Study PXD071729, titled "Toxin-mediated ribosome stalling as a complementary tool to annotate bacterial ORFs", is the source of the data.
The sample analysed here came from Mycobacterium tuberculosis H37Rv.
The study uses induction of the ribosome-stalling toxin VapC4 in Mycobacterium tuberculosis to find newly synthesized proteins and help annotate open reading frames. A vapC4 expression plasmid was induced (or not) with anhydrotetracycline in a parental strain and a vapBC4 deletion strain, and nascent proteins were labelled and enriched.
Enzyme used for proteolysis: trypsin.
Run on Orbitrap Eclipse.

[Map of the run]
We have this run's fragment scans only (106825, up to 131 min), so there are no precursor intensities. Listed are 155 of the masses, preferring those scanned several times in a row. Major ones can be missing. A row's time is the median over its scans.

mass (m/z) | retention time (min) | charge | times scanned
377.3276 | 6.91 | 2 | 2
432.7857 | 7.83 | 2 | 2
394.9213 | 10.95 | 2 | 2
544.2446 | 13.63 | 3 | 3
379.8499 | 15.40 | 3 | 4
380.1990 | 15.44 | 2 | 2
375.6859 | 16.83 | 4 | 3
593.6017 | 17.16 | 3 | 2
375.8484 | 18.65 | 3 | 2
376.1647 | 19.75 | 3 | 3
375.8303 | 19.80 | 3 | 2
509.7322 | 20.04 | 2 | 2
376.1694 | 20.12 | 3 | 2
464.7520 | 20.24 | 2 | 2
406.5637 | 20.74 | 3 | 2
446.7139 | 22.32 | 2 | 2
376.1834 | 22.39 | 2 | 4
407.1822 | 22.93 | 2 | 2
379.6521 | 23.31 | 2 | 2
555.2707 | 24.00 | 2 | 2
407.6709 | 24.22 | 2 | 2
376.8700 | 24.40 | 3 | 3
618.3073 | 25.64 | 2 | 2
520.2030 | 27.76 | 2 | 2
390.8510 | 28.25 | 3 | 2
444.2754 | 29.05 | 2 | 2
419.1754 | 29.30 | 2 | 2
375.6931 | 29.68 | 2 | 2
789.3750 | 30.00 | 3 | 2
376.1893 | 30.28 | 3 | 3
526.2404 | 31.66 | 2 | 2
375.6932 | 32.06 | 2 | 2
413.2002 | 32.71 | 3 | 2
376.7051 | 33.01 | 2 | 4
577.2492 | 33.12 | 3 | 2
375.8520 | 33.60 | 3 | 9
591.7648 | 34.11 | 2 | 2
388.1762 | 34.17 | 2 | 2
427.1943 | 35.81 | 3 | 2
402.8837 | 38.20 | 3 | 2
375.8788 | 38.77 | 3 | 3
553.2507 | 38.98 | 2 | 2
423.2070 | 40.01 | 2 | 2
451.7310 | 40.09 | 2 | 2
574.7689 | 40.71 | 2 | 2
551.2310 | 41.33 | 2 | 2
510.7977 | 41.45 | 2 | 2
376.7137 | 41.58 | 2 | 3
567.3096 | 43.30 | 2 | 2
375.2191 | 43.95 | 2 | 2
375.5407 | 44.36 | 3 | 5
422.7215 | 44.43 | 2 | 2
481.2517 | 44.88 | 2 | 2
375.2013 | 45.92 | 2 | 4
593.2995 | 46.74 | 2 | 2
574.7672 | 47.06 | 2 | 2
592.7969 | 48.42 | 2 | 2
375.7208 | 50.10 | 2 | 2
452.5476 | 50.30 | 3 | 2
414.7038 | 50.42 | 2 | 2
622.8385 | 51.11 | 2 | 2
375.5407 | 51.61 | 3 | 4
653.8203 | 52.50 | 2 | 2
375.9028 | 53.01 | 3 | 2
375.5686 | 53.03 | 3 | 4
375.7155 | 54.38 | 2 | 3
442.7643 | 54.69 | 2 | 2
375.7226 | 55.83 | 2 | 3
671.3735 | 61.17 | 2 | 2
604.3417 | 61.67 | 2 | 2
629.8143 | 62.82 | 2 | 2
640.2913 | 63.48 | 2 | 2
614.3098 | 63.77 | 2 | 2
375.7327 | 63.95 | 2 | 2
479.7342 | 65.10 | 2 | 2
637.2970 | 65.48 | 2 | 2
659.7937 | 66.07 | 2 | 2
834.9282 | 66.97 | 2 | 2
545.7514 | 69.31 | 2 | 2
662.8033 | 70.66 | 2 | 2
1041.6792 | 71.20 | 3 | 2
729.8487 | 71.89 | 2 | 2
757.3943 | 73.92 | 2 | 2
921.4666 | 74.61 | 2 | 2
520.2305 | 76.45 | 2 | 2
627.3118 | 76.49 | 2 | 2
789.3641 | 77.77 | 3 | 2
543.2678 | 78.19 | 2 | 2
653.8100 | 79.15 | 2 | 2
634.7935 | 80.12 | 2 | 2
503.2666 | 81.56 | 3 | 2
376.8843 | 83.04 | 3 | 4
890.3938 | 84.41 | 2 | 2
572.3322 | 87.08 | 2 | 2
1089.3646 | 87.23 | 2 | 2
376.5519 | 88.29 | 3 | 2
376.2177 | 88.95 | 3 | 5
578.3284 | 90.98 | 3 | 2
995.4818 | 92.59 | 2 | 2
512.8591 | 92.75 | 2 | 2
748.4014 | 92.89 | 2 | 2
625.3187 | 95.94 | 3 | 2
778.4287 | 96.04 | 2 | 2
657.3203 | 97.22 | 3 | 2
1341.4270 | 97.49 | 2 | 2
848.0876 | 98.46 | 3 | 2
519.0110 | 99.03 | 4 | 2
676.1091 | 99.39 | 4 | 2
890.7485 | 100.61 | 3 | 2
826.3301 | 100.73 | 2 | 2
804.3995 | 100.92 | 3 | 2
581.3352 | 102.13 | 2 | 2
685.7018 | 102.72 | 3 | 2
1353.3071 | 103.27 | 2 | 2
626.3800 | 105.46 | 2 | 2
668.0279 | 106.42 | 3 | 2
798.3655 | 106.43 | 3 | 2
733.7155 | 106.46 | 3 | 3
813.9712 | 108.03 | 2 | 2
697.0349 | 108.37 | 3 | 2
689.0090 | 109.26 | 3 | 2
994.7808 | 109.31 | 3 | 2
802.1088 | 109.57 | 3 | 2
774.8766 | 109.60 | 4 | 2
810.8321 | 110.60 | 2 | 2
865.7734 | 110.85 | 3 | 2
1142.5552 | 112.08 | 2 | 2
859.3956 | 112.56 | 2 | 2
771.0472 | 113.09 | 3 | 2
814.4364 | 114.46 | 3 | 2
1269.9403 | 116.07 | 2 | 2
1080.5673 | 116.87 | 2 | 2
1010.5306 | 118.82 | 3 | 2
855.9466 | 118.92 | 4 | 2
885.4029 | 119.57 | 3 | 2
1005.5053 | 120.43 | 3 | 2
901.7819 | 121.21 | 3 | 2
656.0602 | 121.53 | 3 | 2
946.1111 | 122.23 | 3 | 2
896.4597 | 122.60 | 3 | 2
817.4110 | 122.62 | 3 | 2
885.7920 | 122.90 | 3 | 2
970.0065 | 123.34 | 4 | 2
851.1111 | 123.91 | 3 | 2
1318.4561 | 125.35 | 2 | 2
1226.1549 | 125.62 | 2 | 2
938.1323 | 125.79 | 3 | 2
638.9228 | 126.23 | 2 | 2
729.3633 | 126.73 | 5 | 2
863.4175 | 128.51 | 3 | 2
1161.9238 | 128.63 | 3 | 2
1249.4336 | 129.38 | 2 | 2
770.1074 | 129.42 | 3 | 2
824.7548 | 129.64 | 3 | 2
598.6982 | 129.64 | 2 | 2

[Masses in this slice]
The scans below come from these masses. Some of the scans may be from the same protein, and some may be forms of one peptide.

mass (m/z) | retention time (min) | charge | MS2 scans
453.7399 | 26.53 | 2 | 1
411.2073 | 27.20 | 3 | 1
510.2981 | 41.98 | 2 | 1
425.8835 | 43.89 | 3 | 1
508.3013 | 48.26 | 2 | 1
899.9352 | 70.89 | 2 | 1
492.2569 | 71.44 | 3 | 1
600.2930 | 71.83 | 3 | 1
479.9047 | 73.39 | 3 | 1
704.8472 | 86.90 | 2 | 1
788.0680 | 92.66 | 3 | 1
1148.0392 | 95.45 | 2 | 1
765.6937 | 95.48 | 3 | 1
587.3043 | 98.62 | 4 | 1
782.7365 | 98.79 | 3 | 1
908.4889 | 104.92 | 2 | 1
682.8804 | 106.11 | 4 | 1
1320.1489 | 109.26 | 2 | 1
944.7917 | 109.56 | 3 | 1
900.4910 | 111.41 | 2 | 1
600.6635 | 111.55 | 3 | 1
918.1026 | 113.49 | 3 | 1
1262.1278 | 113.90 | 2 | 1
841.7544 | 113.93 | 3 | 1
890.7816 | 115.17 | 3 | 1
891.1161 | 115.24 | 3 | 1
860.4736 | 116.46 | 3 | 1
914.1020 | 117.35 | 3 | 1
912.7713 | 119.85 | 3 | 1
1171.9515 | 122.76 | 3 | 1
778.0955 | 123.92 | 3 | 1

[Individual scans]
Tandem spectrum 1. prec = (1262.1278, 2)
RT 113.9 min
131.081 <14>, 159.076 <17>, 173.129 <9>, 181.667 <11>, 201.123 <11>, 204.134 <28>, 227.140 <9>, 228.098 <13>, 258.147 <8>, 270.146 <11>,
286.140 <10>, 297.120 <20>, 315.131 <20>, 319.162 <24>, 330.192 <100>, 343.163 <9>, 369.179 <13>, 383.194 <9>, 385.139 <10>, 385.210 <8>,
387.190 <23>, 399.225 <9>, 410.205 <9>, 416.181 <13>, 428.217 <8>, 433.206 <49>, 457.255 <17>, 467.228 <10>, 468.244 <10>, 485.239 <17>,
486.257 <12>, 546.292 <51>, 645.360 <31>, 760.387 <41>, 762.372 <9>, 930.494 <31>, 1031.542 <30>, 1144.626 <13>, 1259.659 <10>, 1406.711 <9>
Likeliest peptide: SASSLGLDGTEVFDITGIDVLNDGK
How sure: very high, 99%
Source protein: Aconitate hydratase A (acn, O53166)
Marked peaks:
y5: 546.292
y4: 433.206
y7: 760.387
y9: 930.494
y6: 645.360
y10: 1031.542
y2: 204.134
y3: 319.162
LDGT internal: 387.190
b4-H2O: 315.131
b2: 159.076
b6-H2O: 485.239
a2: 131.081
b3-H2O: 228.098
y4-NH3: 416.181
y11: 1144.626
SL internal: 201.123
y12: 1259.659
GLD internal: 286.140
SL-CO internal: 173.129
y13: 1406.711
LND internal: 343.163
LGLD internal: 399.225
b5-H2O: 428.217
GIDV internal: 385.210
SLG internal: 258.147

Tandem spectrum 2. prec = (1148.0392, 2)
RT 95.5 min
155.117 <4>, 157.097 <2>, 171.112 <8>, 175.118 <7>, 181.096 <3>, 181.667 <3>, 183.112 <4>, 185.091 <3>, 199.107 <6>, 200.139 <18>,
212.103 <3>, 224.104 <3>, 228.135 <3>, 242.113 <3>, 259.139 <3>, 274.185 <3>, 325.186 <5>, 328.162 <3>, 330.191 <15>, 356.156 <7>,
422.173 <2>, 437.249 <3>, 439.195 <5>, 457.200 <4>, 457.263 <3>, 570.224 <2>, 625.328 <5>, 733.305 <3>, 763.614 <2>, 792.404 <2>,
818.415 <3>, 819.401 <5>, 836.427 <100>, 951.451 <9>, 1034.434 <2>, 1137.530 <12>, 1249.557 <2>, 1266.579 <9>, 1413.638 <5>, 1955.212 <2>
Likeliest peptide: NLPTPSGNTFEWDPNSTYVR
How sure: very high, 99%
Source protein: Aconitate hydratase A (acn, O53166)
Marked peaks:
y7: 836.427
a2: 200.139
y9: 1137.530
y10: 1266.579
y8: 951.451
PT-CO internal: 171.112
y1: 175.118
PSGN internal: 356.156
PT internal: 199.107
y7-NH3: 819.401
y11: 1413.638
y5: 625.328
b3: 325.186
PSGNT internal: 457.200
y3: 437.249
PN internal: 212.103
PSG-H2O internal: 224.104
b2: 228.135
PS internal: 185.091
PT-H2O internal: 181.096
y2: 274.185
PSG internal: 242.113
y7-H2O: 818.415
PS-CO internal: 157.097

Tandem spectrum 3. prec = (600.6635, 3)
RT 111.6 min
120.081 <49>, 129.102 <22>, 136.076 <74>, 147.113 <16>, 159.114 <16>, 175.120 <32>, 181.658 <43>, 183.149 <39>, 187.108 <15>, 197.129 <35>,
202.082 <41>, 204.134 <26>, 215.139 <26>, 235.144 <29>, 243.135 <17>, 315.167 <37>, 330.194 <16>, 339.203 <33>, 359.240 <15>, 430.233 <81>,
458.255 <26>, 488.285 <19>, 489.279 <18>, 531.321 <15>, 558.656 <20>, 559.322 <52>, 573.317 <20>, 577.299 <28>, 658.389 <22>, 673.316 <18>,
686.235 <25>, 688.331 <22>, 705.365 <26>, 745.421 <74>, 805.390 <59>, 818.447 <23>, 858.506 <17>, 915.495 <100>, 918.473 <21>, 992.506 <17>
Likeliest peptide: SNLIGMGVIPLQFPEGK
How sure: very high, 99%
Source protein: Aconitate hydratase A (acn, O53166)
Marked peaks:
y8: 915.495
y4: 430.233
imm. F: 120.081
b2: 202.082
b3: 315.167
PLQ internal: 339.203
y5: 577.299
y8 2+: 458.255
y6: 705.365
y2: 204.134
y7: 818.447
y6-NH3: 688.331
y1-H2O: 129.102
y1: 147.113
y2-NH3: 187.108

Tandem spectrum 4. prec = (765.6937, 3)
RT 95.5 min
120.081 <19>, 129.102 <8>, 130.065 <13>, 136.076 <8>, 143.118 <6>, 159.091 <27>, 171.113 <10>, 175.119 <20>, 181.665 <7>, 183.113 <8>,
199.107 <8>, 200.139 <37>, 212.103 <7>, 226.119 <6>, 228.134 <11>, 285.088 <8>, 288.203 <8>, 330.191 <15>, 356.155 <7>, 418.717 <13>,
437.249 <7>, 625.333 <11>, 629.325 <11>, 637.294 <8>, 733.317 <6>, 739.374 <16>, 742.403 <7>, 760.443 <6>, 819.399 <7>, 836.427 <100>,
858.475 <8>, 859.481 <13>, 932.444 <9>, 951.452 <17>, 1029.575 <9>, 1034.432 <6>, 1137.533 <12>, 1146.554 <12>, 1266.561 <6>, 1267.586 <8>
Same neutral mass as scan 2, at another charge and at about the same time. Shared peaks include that scan's b2, y1, y3, y5, y7, y8 and y9.
Likeliest peptide: NLPTPSGNTFEWDPNSTYVR
How sure: high, 90%
Source protein: Aconitate hydratase A (acn, O53166)
Marked peaks:
y7: 836.427
a2: 200.139
imm. W: 159.091
y1: 175.119
imm. F: 120.081
y8: 951.452
y6: 739.374
y7 2+: 418.717
y9: 1137.533
b2: 228.134
y5: 625.333
PT-CO internal: 171.113
imm. Y: 136.076
PT internal: 199.107
y3: 437.249
y7-NH3: 819.399
PSGN internal: 356.155
PN internal: 212.103

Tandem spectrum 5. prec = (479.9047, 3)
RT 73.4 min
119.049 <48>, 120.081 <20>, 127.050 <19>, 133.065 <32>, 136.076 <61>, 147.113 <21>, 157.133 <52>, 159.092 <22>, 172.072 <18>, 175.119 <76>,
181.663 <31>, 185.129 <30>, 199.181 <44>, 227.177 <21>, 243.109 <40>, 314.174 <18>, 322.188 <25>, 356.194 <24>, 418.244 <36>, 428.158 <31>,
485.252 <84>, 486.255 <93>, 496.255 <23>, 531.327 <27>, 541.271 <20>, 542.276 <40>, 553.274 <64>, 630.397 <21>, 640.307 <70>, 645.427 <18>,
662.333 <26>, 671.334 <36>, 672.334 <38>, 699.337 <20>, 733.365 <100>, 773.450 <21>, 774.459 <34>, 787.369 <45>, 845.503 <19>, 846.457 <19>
Likeliest peptide: NQLLDDVSGGYTR
How sure: very high, 99%
Source protein: Aconitate hydratase A (acn, O53166)
Marked peaks:
y1: 175.119
y6: 640.307
y5: 553.274
imm. Y: 136.076
b2: 243.109
a6: 671.334
y12 2+: 662.333
b3: 356.194
y4: 496.255
b6: 699.337

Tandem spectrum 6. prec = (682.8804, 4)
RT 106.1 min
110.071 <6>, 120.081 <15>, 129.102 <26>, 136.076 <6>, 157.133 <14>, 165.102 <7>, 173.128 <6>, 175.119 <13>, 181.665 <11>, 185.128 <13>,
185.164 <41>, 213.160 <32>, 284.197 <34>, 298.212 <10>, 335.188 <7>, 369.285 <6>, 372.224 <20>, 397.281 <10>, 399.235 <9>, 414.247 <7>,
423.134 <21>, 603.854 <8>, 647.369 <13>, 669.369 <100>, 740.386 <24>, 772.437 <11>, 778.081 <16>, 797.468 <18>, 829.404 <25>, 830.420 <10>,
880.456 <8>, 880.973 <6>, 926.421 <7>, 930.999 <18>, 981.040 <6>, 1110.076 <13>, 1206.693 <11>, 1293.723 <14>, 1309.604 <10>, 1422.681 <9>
Likeliest peptide: VLALLGDSVTTDHISPAGAIKPGTPAAR
How sure: high, 90%
Source protein: Aconitate hydratase A (acn, O53166)
Marked peaks:
y7: 669.369
a2: 185.164
b3: 284.197
b2: 213.160
y23 3+: 740.386
y8: 797.468
y19 2+: 930.999
y24 3+: 778.081
LA-CO internal: 157.133
y14: 1293.723
y23 2+: 1110.076
y14 2+: 647.369
LA internal: 185.128
y1: 175.119
y16 2+: 772.437
y13: 1206.693
b4: 397.281
LAL internal: 298.212
y8 2+: 399.235
y13 2+: 603.854
y4: 414.247
y7 2+: 335.188
a4: 369.285
imm. H: 110.071

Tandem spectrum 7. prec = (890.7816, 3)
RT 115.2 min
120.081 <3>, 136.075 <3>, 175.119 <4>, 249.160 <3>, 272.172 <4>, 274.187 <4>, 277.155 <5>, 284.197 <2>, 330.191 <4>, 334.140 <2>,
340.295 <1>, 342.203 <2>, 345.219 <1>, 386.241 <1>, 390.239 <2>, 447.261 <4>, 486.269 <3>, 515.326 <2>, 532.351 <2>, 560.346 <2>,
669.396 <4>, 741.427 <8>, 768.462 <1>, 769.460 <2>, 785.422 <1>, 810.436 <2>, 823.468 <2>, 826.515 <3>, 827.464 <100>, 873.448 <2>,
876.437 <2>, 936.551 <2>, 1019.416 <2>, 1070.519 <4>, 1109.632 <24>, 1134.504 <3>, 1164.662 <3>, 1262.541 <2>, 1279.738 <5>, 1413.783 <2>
Likeliest peptide: HEPEFSEYLELNLSDVVPSIAGPK
How sure: low, 60%
Source protein: Aconitate hydratase A (acn, O53166), if the peptide is right
Marked peaks:
y7: 669.396
y12-H2O: 1164.662
imm. Y: 136.075
imm. F: 120.081
b8: 1019.416
y8: 768.462
Further peaks fit a co-eluting peptide: LYLIGIPGEPTIVAGLR/2 at m/z 891.53, with y1 175.119, b2 277.155, b3 390.239, b5 560.346, y8 826.515, y11 1109.632, y13 1279.738

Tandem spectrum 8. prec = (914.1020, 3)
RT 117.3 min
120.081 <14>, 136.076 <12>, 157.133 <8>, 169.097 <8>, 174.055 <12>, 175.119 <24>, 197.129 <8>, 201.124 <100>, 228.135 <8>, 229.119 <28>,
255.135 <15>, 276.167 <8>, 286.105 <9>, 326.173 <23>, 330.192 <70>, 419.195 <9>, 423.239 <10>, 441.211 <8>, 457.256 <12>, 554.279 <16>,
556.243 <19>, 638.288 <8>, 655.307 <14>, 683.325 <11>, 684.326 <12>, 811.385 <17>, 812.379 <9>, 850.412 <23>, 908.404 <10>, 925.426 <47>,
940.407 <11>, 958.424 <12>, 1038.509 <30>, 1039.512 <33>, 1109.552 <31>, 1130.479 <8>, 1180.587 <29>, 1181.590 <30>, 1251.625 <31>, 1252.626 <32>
Likeliest peptide: DIW(+3.99)PSQQDVSDTIAAAINQEMFTR
How sure: high, 90%
Source protein: Aconitate hydratase A (acn, O53166)
Marked peaks:
a2: 201.124
y7: 925.426
y8 iso1: 1039.512
y11 iso1: 1252.626
y9: 1109.552
y11: 1251.625
y10 iso1: 1181.590
y8: 1038.509
y10: 1180.587
b2: 229.119
y1: 175.119
PSQQD internal: 556.243
y6: 811.385
y4: 554.279
imm. F: 120.081
PSQQDV internal: 655.307
y5: 683.325
y3: 423.239
y7-NH3: 908.404
b3: 419.195
y2: 276.167
PSQQ internal: 441.211
IN internal: 228.135

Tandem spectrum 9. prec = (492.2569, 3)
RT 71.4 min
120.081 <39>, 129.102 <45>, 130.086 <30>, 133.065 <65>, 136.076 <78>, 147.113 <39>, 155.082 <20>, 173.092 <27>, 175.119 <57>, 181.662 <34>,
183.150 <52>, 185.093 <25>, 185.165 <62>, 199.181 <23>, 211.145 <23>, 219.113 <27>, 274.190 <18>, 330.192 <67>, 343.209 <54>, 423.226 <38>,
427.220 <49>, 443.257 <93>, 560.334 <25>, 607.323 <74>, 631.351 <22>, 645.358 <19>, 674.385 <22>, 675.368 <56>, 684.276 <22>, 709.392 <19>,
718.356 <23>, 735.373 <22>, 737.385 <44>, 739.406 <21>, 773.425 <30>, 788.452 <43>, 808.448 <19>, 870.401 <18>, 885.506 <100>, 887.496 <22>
Likeliest peptide: AEPSIEIQYTPAR
How sure: high, 90%
Source protein: Aconitate hydratase A (acn, O53166)
Marked peaks:
imm. Y: 136.076
y5: 607.323
y1: 175.119
y3: 343.209
EPSI internal: 427.220
a2: 173.092
y6-NH3: 718.356
y6: 735.373

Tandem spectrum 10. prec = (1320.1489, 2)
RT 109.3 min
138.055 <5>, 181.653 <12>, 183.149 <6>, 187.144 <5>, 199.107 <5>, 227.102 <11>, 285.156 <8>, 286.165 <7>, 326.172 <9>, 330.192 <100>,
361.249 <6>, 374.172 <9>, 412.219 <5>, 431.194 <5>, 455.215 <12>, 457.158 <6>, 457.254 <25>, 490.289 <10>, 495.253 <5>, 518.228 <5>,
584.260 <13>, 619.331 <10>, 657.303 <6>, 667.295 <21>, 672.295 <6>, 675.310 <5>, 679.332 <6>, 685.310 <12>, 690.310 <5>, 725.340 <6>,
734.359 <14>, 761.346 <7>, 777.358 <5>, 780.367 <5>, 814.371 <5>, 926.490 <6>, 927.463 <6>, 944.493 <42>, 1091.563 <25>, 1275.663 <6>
Likeliest peptide: ATLGNMSPEFGSTAAIFPIDEETIK
How sure: high, 90%
Source protein: Aconitate hydratase A (acn, O53166)
Marked peaks:
y8: 944.493
y9: 1091.563
y6: 734.359
PIDEE internal: 584.260
PIDE internal: 455.215
y5: 619.331
y4: 490.289
PID internal: 326.172
PEF internal: 374.172
LGN internal: 285.156
b7-H2O: 657.303
y3: 361.249
y8-H2O: 926.490
y8-NH3: 927.463
PEFGS internal: 518.228
PEFG internal: 431.194
b7: 675.310

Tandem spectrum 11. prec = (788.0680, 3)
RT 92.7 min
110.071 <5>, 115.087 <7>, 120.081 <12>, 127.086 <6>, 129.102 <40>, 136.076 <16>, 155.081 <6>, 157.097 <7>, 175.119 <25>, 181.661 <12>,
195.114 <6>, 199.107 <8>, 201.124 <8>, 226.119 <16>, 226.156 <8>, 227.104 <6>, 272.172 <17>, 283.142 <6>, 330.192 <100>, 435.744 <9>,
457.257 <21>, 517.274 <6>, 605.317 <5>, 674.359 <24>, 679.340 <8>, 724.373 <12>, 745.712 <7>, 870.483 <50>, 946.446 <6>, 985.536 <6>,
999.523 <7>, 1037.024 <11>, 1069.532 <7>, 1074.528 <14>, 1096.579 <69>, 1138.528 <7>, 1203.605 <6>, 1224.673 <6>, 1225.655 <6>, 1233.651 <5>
Likeliest peptide: KPPYFEGM(+15.99)TAKPEPVGNISGAR
How sure: high, 90%
Source protein: Aconitate hydratase A (acn, O53166)
Marked peaks:
y11: 1096.579
y9: 870.483
y1: 175.119
y7: 674.359
imm. Y: 136.076
b10-CH4SO: 1074.528
imm. F: 120.081
y9 2+: 435.744
b2: 226.156
b10: 1138.528
y10: 999.523
y12: 1224.673

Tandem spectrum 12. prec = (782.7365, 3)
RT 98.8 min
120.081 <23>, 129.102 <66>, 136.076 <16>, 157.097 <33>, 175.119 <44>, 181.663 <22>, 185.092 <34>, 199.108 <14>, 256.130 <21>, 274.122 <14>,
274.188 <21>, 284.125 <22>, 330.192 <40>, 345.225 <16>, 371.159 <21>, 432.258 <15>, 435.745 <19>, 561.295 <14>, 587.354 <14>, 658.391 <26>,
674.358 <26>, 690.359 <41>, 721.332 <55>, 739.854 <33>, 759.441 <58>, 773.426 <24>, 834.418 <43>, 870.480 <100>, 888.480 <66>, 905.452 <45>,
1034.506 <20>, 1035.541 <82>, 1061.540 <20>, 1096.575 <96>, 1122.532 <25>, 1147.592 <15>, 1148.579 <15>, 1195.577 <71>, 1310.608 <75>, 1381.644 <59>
Against scan 11, the neutral mass is about 15.99 Da lighter. Recurring here: that scan's y1, y7, y9, y9 2+ and y11. Moved by the same mass: scan 11's b10 to 1122.532.
Likeliest peptide: KPPYFEGMTAKPEPVGNISGAR
How sure: high, 90%
Source protein: Aconitate hydratase A (acn, O53166)
Marked peaks:
y9: 870.480
y11: 1096.575
y1: 175.119
y7: 674.358
b10: 1122.532
y8: 773.426
imm. F: 120.081
y9 2+: 435.745
imm. Y: 136.076
Further peaks fit a co-eluting peptide: FAPPTLVNTEGDSLAIC(+57.02)EASVR/3 at m/z 783.06, with y2 274.188, y4 432.258, y5 561.295, y6 721.332, y7 834.418, y8 905.452

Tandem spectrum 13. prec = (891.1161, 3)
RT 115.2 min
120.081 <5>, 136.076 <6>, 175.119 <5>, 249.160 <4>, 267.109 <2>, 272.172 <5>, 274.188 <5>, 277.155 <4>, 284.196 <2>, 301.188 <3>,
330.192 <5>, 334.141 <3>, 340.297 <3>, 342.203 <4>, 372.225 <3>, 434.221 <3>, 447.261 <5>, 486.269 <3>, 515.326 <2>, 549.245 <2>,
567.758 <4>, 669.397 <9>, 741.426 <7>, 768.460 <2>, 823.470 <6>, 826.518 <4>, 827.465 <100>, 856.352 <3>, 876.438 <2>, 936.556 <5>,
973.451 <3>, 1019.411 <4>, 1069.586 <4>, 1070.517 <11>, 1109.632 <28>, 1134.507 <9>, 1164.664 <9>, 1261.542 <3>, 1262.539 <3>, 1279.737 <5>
Likeliest peptide: HEPEFSEYLELNLSDVVPSIAGPK via the M+1 peak
How sure: high, 90%
Source protein: Aconitate hydratase A (acn, O53166)
Marked peaks:
y7: 669.397
y12-H2O: 1164.664
imm. Y: 136.076
imm. F: 120.081
b8: 1019.411
y11: 1069.586
b7: 856.352
y3: 301.188
b10 iso1: 1262.539
b10: 1261.542
y4: 372.225
y8: 768.460
b2: 267.109

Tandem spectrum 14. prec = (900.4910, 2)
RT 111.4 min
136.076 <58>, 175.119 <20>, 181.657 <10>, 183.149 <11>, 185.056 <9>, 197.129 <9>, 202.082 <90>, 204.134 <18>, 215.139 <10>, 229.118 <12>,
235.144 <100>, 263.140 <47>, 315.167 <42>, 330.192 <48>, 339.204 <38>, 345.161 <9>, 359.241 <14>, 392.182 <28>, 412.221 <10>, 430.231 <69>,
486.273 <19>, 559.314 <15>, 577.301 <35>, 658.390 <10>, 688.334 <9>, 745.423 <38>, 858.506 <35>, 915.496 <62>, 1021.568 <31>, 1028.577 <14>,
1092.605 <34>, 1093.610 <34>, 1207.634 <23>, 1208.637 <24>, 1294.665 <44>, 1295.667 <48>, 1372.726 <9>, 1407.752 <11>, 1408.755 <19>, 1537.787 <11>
The same neutral mass as scan 3, at another charge and at about the same time. Shared peaks include scan 3's b2, b3, y2, y4, y5 and y8.
Likeliest peptide: SNLIGMGVIPLQFPEGK
How sure: very high, 99%
Source protein: Aconitate hydratase A (acn, O53166)
Marked peaks:
b2: 202.082
y4: 430.231
y8: 915.496
b3: 315.167
PLQ internal: 339.204
y5: 577.301
PLQF internal: 486.273
y2: 204.134
y9: 1028.577
y4-H2O: 412.221
b2-NH3: 185.056
y6-NH3: 688.334
GMGV internal: 345.161
y13: 1372.726
Further peaks fit a co-eluting peptide: YVELSDAYLSVAEALR/2 at m/z 899.97, with y1 175.119, b2 263.140, y3 359.241, b3 392.182, y6 658.390, y7 745.423, y8 858.506, y9 1021.568, y10 1092.605, y11 1207.634, y12 1294.665, y13 1407.752

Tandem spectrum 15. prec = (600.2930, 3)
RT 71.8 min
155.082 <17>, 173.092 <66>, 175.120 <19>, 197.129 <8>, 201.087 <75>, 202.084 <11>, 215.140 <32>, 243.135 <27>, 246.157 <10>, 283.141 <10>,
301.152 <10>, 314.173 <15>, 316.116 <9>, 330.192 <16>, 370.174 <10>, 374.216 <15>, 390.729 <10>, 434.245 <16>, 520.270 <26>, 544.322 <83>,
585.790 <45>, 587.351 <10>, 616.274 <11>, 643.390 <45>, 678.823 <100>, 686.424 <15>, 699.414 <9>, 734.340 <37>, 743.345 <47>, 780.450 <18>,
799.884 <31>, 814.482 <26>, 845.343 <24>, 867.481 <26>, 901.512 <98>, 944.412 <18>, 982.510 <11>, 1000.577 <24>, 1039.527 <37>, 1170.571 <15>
Likeliest peptide: TTIAPGSQVVNDYYDR
How sure: high, 85%
Source protein: Aconitate hydratase A (acn, O53166)
Marked peaks:
y6: 845.343
y1: 175.120
y7: 944.412
y4: 616.274
Further peaks fit a co-eluting peptide: AELEGEMGDSHVGLQAR/3 at m/z 600.29, with b2 201.087, y2 246.157, b3 314.173, y3 374.216, y5 544.322, y6 643.390, y7 780.450, y8 867.481, y9 982.510, y10 1039.527, y11 1170.571

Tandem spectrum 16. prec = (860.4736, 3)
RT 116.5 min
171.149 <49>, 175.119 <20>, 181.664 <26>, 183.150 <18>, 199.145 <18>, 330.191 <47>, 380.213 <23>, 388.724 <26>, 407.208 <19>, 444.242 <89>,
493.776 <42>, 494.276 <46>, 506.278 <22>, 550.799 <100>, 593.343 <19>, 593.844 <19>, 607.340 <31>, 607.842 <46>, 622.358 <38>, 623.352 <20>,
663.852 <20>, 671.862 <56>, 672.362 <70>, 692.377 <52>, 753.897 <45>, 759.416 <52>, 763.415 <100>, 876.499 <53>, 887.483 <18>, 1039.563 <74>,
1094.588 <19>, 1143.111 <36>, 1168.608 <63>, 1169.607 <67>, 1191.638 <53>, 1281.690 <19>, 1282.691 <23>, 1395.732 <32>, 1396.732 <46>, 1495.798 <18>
Likeliest peptide: VVPPGTGIVHQVNIEYLASVVMTR
How sure: high, 90%
Source protein: Aconitate hydratase A (acn, O53166)
Marked peaks:
y7: 763.415
y9: 1039.563
y10 iso1: 1169.607
y10: 1168.608
y8: 876.499
y6: 692.377
a2: 171.149
y12 iso1: 1396.732
y12: 1395.732
y11 iso1: 1282.691
y4: 506.278
y1: 175.119
y11: 1281.690
y3: 407.208
b2: 199.145

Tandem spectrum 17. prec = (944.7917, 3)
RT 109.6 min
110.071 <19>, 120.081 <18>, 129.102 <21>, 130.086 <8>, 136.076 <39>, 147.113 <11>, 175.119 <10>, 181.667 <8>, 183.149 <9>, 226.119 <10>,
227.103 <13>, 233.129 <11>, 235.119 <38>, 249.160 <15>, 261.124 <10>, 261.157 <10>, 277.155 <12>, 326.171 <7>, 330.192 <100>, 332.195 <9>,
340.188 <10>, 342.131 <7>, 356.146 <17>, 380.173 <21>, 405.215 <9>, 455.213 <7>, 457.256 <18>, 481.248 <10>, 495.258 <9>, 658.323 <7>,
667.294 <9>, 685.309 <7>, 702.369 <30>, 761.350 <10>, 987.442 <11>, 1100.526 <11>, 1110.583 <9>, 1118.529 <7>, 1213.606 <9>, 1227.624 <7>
Likeliest peptide: LGFYLVGYGC(+57.02)TTC(+57.02)IGNSGPLPEEISK
How sure: low, 60%
Source protein: Aconitate hydratase A (acn, O53166), if the peptide is right
Marked peaks:
imm. Y: 136.076
y6: 702.369
y1-H2O: 129.102
imm. F: 120.081
PEE internal: 356.146
y1: 147.113
b4: 481.248
LPE internal: 340.188
y1-NH3: 130.086
y12: 1227.624

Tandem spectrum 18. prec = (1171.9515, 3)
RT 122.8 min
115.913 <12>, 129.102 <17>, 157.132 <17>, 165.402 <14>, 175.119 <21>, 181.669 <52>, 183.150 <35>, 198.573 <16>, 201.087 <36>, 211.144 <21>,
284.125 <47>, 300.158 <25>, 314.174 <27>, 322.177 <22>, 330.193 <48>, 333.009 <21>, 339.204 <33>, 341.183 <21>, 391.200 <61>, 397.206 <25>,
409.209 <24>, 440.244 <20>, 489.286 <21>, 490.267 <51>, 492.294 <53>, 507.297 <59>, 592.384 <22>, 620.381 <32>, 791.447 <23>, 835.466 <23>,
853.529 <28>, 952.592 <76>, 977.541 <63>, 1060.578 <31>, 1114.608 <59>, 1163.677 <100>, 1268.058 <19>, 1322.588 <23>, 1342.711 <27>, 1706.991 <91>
Likeliest peptide: EAIADLGGNPDKVNPLAPADLVIDHSVIADLFGR via the M+1 peak
How sure: low, 55%
Source protein: Aconitate hydratase A (acn, O53166), if the peptide is right
Marked peaks:
y9: 977.541
y10: 1114.608
y4: 492.294
PAD internal: 284.125
b2: 201.087
y12: 1342.711
b3: 314.174
IAD internal: 300.158
PADL internal: 397.206
y7: 791.447
y1: 175.119
PDK internal: 341.183

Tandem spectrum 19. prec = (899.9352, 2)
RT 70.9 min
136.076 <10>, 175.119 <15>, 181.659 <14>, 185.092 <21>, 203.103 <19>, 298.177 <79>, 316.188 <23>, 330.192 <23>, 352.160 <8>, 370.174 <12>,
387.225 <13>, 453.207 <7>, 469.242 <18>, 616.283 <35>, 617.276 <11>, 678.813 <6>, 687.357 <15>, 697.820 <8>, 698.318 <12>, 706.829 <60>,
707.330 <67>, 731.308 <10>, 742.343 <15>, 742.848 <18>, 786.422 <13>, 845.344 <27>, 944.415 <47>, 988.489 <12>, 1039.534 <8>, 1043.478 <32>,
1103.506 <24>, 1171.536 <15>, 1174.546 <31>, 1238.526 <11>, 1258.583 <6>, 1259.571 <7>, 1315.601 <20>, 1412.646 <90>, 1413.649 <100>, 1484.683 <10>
The same neutral mass as scan 15, at another charge. Recurring here: scan 15's y1, y4, y6 and y7.
Likeliest peptide: TTIAPGSQVVNDYYDR
How sure: very high, 99%
Source protein: Aconitate hydratase A (acn, O53166)
Marked peaks:
y12 iso1: 1413.649
y12: 1412.646
b3-H2O: 298.177
y12 2+ iso1: 707.330
y12 2+: 706.829
y7: 944.415
y4: 616.283
y8: 1043.478
y6: 845.344
b3: 316.188
b2-H2O: 185.092
y11: 1315.601
b2: 203.103
y13 2+ iso1: 742.848
PGSQV internal: 469.242
y1: 175.119
y13 2+: 742.343
y9: 1171.536
b4: 387.225
y12-NH3 2+: 698.318
PGSQ internal: 370.174
y5: 731.308
imm. Y: 136.076
y12-H2O 2+: 697.820
y3: 453.207
y10: 1258.583
Further peaks fit a co-eluting peptide: YGYGWADSDVAGANAQR/2 at m/z 900.90, with y7 687.357, y8 786.422, y10 988.489, y11 1103.506, y12 1174.546

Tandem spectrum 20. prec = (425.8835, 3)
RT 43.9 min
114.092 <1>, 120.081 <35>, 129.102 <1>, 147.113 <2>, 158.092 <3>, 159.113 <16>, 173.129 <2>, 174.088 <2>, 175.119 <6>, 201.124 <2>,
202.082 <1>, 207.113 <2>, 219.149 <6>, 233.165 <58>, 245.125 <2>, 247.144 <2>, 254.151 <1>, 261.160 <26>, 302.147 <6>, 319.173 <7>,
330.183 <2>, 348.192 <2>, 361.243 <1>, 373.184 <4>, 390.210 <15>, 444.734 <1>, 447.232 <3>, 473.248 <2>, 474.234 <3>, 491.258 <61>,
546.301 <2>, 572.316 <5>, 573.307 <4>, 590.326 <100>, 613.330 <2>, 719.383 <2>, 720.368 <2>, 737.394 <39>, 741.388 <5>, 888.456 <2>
Likeliest peptide: SVNSFGAHDTLK
How sure: high, 90%
Source protein: Aconitate hydratase A (acn, O53166)
Marked peaks:
imm. F: 120.081
a2: 159.113
y7: 741.388
y8: 888.456
y1: 147.113
y5: 613.330
y1-H2O: 129.102
y3: 361.243
y8 2+: 444.734
Further peaks fit a co-eluting peptide: IFVTAGSR/2 at m/z 425.74, with y1 175.119, b2 261.160, y3 319.173, y4 390.210, y5 491.258, y6 590.326, y7 737.394

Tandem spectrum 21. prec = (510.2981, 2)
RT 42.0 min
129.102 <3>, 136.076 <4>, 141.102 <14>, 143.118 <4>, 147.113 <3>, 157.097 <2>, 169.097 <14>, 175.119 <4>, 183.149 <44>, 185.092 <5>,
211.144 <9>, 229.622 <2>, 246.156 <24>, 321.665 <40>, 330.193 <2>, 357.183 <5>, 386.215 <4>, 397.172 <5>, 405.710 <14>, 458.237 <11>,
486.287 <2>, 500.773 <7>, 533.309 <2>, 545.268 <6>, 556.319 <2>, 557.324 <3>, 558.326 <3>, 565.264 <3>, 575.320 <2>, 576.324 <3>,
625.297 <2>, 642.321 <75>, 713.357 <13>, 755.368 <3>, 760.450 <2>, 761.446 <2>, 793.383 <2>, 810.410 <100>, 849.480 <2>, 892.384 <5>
Likeliest peptide: no peptide assigned

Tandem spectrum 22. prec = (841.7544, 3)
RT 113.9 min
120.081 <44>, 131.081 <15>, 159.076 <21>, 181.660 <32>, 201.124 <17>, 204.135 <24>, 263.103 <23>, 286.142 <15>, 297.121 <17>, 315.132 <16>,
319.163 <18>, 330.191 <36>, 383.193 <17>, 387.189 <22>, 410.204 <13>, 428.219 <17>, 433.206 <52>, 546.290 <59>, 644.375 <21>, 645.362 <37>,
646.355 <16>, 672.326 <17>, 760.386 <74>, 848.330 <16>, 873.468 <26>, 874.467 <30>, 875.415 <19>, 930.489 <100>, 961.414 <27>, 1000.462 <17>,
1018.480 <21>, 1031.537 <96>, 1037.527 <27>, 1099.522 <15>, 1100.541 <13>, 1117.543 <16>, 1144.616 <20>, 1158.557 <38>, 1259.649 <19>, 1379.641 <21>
The same neutral mass as scan 1, at another charge and at about the same time. Recurring here: scan 1's y4, y5, y6, y7, y9, y10, y11 and y12.
Likeliest peptide: SASSLGLDGTEVFDITGIDVLNDGK
How sure: very high, 99%
Source protein: Aconitate hydratase A (acn, O53166)
Marked peaks:
y9: 930.489
y10: 1031.537
y7: 760.386
y5: 546.290
y4: 433.206
imm. F: 120.081
y6: 645.362
y8: 873.468
y2: 204.135
FD internal: 263.103
LDGT internal: 387.189
b11: 1018.480
b2: 159.076
b14: 1379.641
y11: 1144.616
y12: 1259.649
y3: 319.163
b5-H2O: 428.219
SL internal: 201.124
b11-H2O: 1000.462
b4-H2O: 315.132
b12: 1117.543
a2: 131.081
b12-H2O: 1099.522
GLD internal: 286.142

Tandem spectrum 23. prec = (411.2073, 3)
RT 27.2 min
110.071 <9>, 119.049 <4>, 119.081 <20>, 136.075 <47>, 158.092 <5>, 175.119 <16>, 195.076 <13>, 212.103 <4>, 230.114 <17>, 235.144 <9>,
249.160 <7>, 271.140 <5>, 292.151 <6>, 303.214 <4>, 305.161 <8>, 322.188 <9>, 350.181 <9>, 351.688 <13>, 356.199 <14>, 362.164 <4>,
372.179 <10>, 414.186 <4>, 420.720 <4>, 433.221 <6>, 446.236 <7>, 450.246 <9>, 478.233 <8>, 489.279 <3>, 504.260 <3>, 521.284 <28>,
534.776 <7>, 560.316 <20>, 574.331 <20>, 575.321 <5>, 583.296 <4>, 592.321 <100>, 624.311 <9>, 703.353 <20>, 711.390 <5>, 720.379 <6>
Likeliest peptide: YLDEHGVDRK
How sure: very high, 99%
Source protein: Aconitate hydratase A (acn, O53166)
Marked peaks:
imm. Y: 136.075
y5: 574.331
y6 2+: 356.199
imm. H: 110.071
y8 2+: 478.233
y9 2+: 534.776
a2: 249.160
y6: 711.390
y2: 303.214
y7 2+: 420.720
Further peaks fit a co-eluting peptide: TQAAQFR/2 at m/z 411.22, with y1 175.119, b2 230.114, y2 322.188, y3 450.246, y4 521.284, y5 592.321, y6 720.379

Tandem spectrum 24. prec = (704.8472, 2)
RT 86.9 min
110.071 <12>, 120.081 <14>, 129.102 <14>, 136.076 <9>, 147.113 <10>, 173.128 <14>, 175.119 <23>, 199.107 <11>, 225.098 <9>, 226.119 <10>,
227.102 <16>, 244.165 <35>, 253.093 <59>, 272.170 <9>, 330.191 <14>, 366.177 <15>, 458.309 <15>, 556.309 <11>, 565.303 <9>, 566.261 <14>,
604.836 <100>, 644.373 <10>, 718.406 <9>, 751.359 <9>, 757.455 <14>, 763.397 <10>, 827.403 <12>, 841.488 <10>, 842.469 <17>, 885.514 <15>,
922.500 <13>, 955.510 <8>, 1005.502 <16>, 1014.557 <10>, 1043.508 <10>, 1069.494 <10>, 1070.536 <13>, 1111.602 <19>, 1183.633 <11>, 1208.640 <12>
Likeliest peptide: DHIEAIANWDPK
How sure: high, 90%
Source protein: Aconitate hydratase A (acn, O53166)
Marked peaks:
b2: 253.093
y2: 244.165
b3: 366.177
y1-H2O: 129.102
b5: 566.261
imm. H: 110.071
y1: 147.113
y9: 1043.508
a2: 225.098
Further peaks fit a co-eluting peptide: TVPPEQIADLAVR/2 at m/z 704.89, with y1 175.119, y4 458.309, y6 644.373, y7 757.455, y8 885.514, y9 1014.557, y10 1111.602

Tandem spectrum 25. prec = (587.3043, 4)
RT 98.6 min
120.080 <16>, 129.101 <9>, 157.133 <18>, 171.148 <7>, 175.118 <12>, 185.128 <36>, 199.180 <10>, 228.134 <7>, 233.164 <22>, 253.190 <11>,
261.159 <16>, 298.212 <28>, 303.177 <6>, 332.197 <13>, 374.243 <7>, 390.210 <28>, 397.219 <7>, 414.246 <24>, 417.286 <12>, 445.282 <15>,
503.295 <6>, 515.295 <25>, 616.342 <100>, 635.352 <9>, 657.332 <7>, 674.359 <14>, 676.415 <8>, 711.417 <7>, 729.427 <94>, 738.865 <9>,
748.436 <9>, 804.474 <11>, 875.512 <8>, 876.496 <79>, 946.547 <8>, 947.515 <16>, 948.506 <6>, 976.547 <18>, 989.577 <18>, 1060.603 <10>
Likeliest peptide: KPPYFEGMTAKPEPVGNISGAR
How sure: high, 90%
Source protein: Aconitate hydratase A (acn, O53166)
Marked peaks:
y4: 390.210
imm. F: 120.080
y7: 674.359
y1: 175.118
b13 2+: 738.865
y7-NH3: 657.332
y5: 503.295
y3: 303.177
Further peaks fit a co-eluting peptide: LALFLTTPAAR/2 at m/z 587.35, with b2 185.128, b3 298.212, y4 414.246, b4 445.282, y5 515.295, y6 616.342, y7 729.427, y8 876.496, y9 989.577

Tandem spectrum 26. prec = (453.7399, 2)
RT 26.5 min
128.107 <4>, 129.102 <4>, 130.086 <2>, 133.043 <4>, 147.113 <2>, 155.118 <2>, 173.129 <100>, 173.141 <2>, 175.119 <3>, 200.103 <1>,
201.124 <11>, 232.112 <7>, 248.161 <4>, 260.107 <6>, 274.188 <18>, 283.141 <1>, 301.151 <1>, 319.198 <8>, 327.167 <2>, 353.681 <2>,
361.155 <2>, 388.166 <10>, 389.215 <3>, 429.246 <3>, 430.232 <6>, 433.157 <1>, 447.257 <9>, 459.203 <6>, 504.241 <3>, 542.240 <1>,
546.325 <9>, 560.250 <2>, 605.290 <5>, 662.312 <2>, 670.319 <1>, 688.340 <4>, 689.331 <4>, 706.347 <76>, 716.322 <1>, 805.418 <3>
Likeliest peptide: TVC(+57.02)VQATK
How sure: very high, 99%
Source protein: Aconitate hydratase A (acn, O53166)
Marked peaks:
a2: 173.129
b2: 201.124
C(+57.02)VQ internal: 388.166
y5: 546.325
y4: 447.257
y3: 319.198
VC(+57.02)-CO internal: 232.112
VC(+57.02) internal: 260.107
y4-NH3: 430.232
C(+57.02)VQA internal: 459.203
y1-H2O: 129.102
imm. C(cam): 133.043
y6-NH3: 689.331
y6-H2O: 688.340
y2: 248.161
y4-H2O: 429.246
y7: 805.418
y6 2+: 353.681
y1: 147.113
y1-NH3: 130.086
b3: 361.155
QA internal: 200.103
QAT-H2O internal: 283.141
QAT internal: 301.151

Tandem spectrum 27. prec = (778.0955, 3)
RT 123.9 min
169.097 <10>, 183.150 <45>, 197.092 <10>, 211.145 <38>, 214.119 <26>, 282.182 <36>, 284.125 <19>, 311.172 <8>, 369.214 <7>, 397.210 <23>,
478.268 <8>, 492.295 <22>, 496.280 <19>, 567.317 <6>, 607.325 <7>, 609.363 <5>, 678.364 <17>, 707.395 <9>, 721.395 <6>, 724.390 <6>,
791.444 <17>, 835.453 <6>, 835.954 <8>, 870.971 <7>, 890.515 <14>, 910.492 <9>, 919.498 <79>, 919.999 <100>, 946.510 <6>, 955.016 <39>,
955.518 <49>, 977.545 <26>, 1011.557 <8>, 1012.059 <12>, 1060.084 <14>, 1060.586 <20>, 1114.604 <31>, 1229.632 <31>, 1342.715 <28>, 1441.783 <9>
Likeliest peptide: VNPLAPADLVIDHSVIADLFGR
How sure: very high, 99%
Source protein: Aconitate hydratase A (acn, O53166)
Marked peaks:
y17 2+ iso1: 919.999
y17 2+: 919.498
y18 2+ iso1: 955.518
PL-CO internal: 183.150
y18 2+: 955.016
PL internal: 211.145
PLA internal: 282.182
y11: 1229.632
y10: 1114.604
y12: 1342.715
b2: 214.119
y9: 977.545
PADL internal: 397.210
y4: 492.295
y20 2+ iso1: 1060.586
PAD internal: 284.125
PADLV internal: 496.280
y7: 791.444
y6: 678.364
y8: 890.515
y20 2+: 1060.084
y19 2+ iso1: 1012.059
AP internal: 169.097
b2-NH3: 197.092
y17-H2O 2+: 910.492
y13: 1441.783
y19 2+: 1011.557
b5-NH3: 478.268
y15 2+ iso1: 835.954
b3: 311.172
y5: 607.325
y16 2+: 870.971
y15 2+: 835.453
y13 2+: 721.395
y18-NH3 2+: 946.510
PADLVI internal: 609.363

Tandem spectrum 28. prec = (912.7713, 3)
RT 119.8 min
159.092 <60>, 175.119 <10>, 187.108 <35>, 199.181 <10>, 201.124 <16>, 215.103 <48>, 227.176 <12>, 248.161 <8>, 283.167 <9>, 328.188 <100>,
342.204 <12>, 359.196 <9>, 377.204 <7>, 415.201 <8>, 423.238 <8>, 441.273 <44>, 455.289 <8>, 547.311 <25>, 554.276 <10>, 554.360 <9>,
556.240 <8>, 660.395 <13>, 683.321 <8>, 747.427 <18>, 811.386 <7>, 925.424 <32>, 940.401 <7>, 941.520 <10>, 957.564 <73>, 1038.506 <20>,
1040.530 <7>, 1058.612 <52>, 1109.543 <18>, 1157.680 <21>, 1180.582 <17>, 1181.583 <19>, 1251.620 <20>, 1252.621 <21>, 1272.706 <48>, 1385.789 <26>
Against scan 8, this peptide measures about 3.99 Da lighter. Recurring here: scan 8's y4, y5, y6, y7, y8, y9, y10 and y11. Moved by the same mass: that scan's b3 to 415.201.
Likeliest peptide: DIWPSQQDVSDTIAAAINQEMFTR
How sure: high, 90%
Source protein: Aconitate hydratase A (acn, O53166)
Marked peaks:
imm. W: 159.092
y7: 925.424
y11 iso1: 1252.621
y11: 1251.620
y8: 1038.506
y10 iso1: 1181.583
y9: 1109.543
y10: 1180.582
a2: 201.124
y4: 554.276
y1: 175.119
PSQQD internal: 556.240
y5: 683.321
y3: 423.238
b3: 415.201
y6: 811.386
Further peaks fit a co-eluting peptide: DVLLLDVTPLSLGIETK/2 at m/z 913.53, with b2 215.103, y2 248.161, b3 328.188, y3 377.204, b4 441.273, y5 547.311, b5 554.360, y6 660.395, y7 747.427, y9 957.564, y10 1058.612, y11 1157.680, y12 1272.706, y13 1385.789

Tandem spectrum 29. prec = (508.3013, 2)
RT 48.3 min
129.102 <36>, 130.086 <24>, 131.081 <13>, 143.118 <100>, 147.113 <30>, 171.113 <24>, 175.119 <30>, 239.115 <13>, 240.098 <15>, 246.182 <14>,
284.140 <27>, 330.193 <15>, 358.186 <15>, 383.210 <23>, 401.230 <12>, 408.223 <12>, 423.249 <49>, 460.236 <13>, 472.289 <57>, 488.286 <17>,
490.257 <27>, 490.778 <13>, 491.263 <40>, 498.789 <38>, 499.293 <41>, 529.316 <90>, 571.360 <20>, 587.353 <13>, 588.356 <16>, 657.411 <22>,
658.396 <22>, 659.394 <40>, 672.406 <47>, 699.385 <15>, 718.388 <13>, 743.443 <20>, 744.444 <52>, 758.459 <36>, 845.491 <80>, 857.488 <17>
Likeliest peptide: GLTSKPWVK
How sure: very high, 99%
Source protein: Aconitate hydratase A (acn, O53166)
Marked peaks:
a2: 143.118
y4: 529.316
y7: 845.491
y6: 744.444
y7 2+: 423.249
p-H2O 2+: 499.293
y1-H2O: 129.102
y1: 147.113
PW internal: 284.140
y1-NH3: 130.086
b2: 171.113
PWV internal: 383.210
y5: 657.411
y2: 246.182

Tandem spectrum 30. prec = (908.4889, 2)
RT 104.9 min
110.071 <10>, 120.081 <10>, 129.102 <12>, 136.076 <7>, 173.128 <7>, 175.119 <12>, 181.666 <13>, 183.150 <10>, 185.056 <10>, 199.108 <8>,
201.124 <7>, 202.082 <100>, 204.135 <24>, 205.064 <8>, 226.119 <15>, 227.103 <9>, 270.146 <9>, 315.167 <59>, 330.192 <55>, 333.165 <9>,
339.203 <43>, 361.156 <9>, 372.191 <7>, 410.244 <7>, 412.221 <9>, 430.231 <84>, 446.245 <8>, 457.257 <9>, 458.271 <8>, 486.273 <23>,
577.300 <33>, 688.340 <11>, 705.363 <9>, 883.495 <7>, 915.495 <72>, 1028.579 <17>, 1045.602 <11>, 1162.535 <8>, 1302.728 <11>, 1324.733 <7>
Compared with scan 3, this peptide measures about 15.99 Da heavier. Shared peaks include that scan's b2, b3, y2, y4, y5, y6 and y8.
Likeliest peptide: SNLIGM(+15.99)GVIPLQFPEGK
How sure: very high, 99%
Source protein: Aconitate hydratase A (acn, O53166)
Marked peaks:
b2: 202.082
y4: 430.231
y8: 915.495
b3: 315.167
PLQ internal: 339.203
y5: 577.300
y2: 204.135
PLQF internal: 486.273
y9: 1028.579
y1-H2O: 129.102
imm. F: 120.081
b2-NH3: 185.056
y4-H2O: 412.221
PE internal: 227.103
GM(+15.99)GV internal: 361.156
y6: 705.363
GM(+15.99) internal: 205.064
PE-CO internal: 199.108
y13-CH4SO: 1324.733
b4-H2O: 410.244

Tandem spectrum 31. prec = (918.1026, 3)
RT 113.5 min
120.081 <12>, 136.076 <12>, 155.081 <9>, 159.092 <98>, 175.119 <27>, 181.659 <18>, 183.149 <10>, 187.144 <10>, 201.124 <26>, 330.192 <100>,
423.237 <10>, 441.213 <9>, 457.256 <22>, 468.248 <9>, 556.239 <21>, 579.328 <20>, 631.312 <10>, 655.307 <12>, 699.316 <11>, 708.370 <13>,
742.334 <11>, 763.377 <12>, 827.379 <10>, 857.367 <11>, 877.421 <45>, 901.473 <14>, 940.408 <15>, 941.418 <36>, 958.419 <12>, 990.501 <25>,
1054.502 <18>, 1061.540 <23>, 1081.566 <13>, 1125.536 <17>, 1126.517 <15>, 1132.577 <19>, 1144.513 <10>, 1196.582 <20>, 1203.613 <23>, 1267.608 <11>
Compared with scan 28, this peptide measures about 15.99 Da heavier. Recurring here: that scan's y1 and y3. Shifted by that mass: that scan's y5 to 699.316, y6 to 827.379, y7 to 941.418, y8 to 1054.502, y9 to 1125.536.
Likeliest peptide: DIWPSQQDVSDTIAAAINQEM(+15.99)FTR
How sure: high, 90%
Source protein: Aconitate hydratase A (acn, O53166)
Marked peaks:
imm. W: 159.092
y7-CH4SO: 877.421
y7: 941.418
y1: 175.119
a2: 201.124
y8-CH4SO: 990.501
y9-CH4SO: 1061.540
y11-CH4SO: 1203.613
PSQQD internal: 556.239
y10: 1196.582
y10-CH4SO: 1132.577
y8: 1054.502
y9: 1125.536
PSQQDV internal: 655.307
imm. F: 120.081
y6-CH4SO: 763.377
y11: 1267.608
y5: 699.316
y6: 827.379
y3: 423.237
PSQQ internal: 441.213

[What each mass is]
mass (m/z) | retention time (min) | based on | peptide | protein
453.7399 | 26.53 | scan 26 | TVC(+57.02)VQATK | acn
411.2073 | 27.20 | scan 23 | YLDEHGVDRK | acn
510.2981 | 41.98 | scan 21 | unknown | -
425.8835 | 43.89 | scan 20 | SVNSFGAHDTLK | acn
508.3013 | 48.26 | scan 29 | GLTSKPWVK | acn
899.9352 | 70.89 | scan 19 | TTIAPGSQVVNDYYDR | acn
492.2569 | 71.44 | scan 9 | AEPSIEIQYTPAR | acn
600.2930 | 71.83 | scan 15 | TTIAPGSQVVNDYYDR | acn
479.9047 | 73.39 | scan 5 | NQLLDDVSGGYTR | acn
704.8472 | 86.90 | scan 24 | DHIEAIANWDPK | acn
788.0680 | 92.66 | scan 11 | KPPYFEGM(+15.99)TAKPEPVGNISGAR | acn
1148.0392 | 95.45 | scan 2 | NLPTPSGNTFEWDPNSTYVR | acn
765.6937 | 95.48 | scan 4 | NLPTPSGNTFEWDPNSTYVR | acn
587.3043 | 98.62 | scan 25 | KPPYFEGMTAKPEPVGNISGAR | acn
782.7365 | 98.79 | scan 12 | KPPYFEGMTAKPEPVGNISGAR | acn
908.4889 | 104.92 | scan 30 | SNLIGM(+15.99)GVIPLQFPEGK | acn
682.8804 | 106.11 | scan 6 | VLALLGDSVTTDHISPAGAIKPGTPAAR | acn
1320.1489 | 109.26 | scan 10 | ATLGNMSPEFGSTAAIFPIDEETIK | acn
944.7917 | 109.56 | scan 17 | LGFYLVGYGC(+57.02)TTC(+57.02)IGNSGPLPEEISK (uncertain) | acn, if the peptide is right
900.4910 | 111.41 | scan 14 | SNLIGMGVIPLQFPEGK | acn
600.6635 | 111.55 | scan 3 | SNLIGMGVIPLQFPEGK | acn
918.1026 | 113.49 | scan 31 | DIWPSQQDVSDTIAAAINQEM(+15.99)FTR | acn
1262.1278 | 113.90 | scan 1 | SASSLGLDGTEVFDITGIDVLNDGK | acn
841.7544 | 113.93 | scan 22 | SASSLGLDGTEVFDITGIDVLNDGK | acn
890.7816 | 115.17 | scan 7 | HEPEFSEYLELNLSDVVPSIAGPK (uncertain) | acn, if the peptide is right
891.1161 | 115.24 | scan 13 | HEPEFSEYLELNLSDVVPSIAGPK via the M+1 peak | acn
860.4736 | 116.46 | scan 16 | VVPPGTGIVHQVNIEYLASVVMTR | acn
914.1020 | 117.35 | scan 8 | DIW(+3.99)PSQQDVSDTIAAAINQEMFTR | acn
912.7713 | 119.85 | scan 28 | DIWPSQQDVSDTIAAAINQEMFTR | acn
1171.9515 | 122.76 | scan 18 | EAIADLGGNPDKVNPLAPADLVIDHSVIADLFGR via the M+1 peak (uncertain) | acn, if the peptide is right
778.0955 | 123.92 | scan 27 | VNPLAPADLVIDHSVIADLFGR | acn

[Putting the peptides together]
- Scans 1, 2, 3, 4, 5, 6, 8, 9, 10, 11, 12, 13, 14, 15, 16, 19, 20, 22, 23, 24, 25, 26, 27, 28, 29, 30 and 31: 18 peptides of Aconitate hydratase A (acn, O53166). These scans cover residues 5-16, 59-83, 115-136, 170-193, 295-319, 349-372, 502-526, 630-653, 667-746, 773-785, 851-892 and 896-903 of its 943 residues. Scans 7, 17 and 18 may belong here too.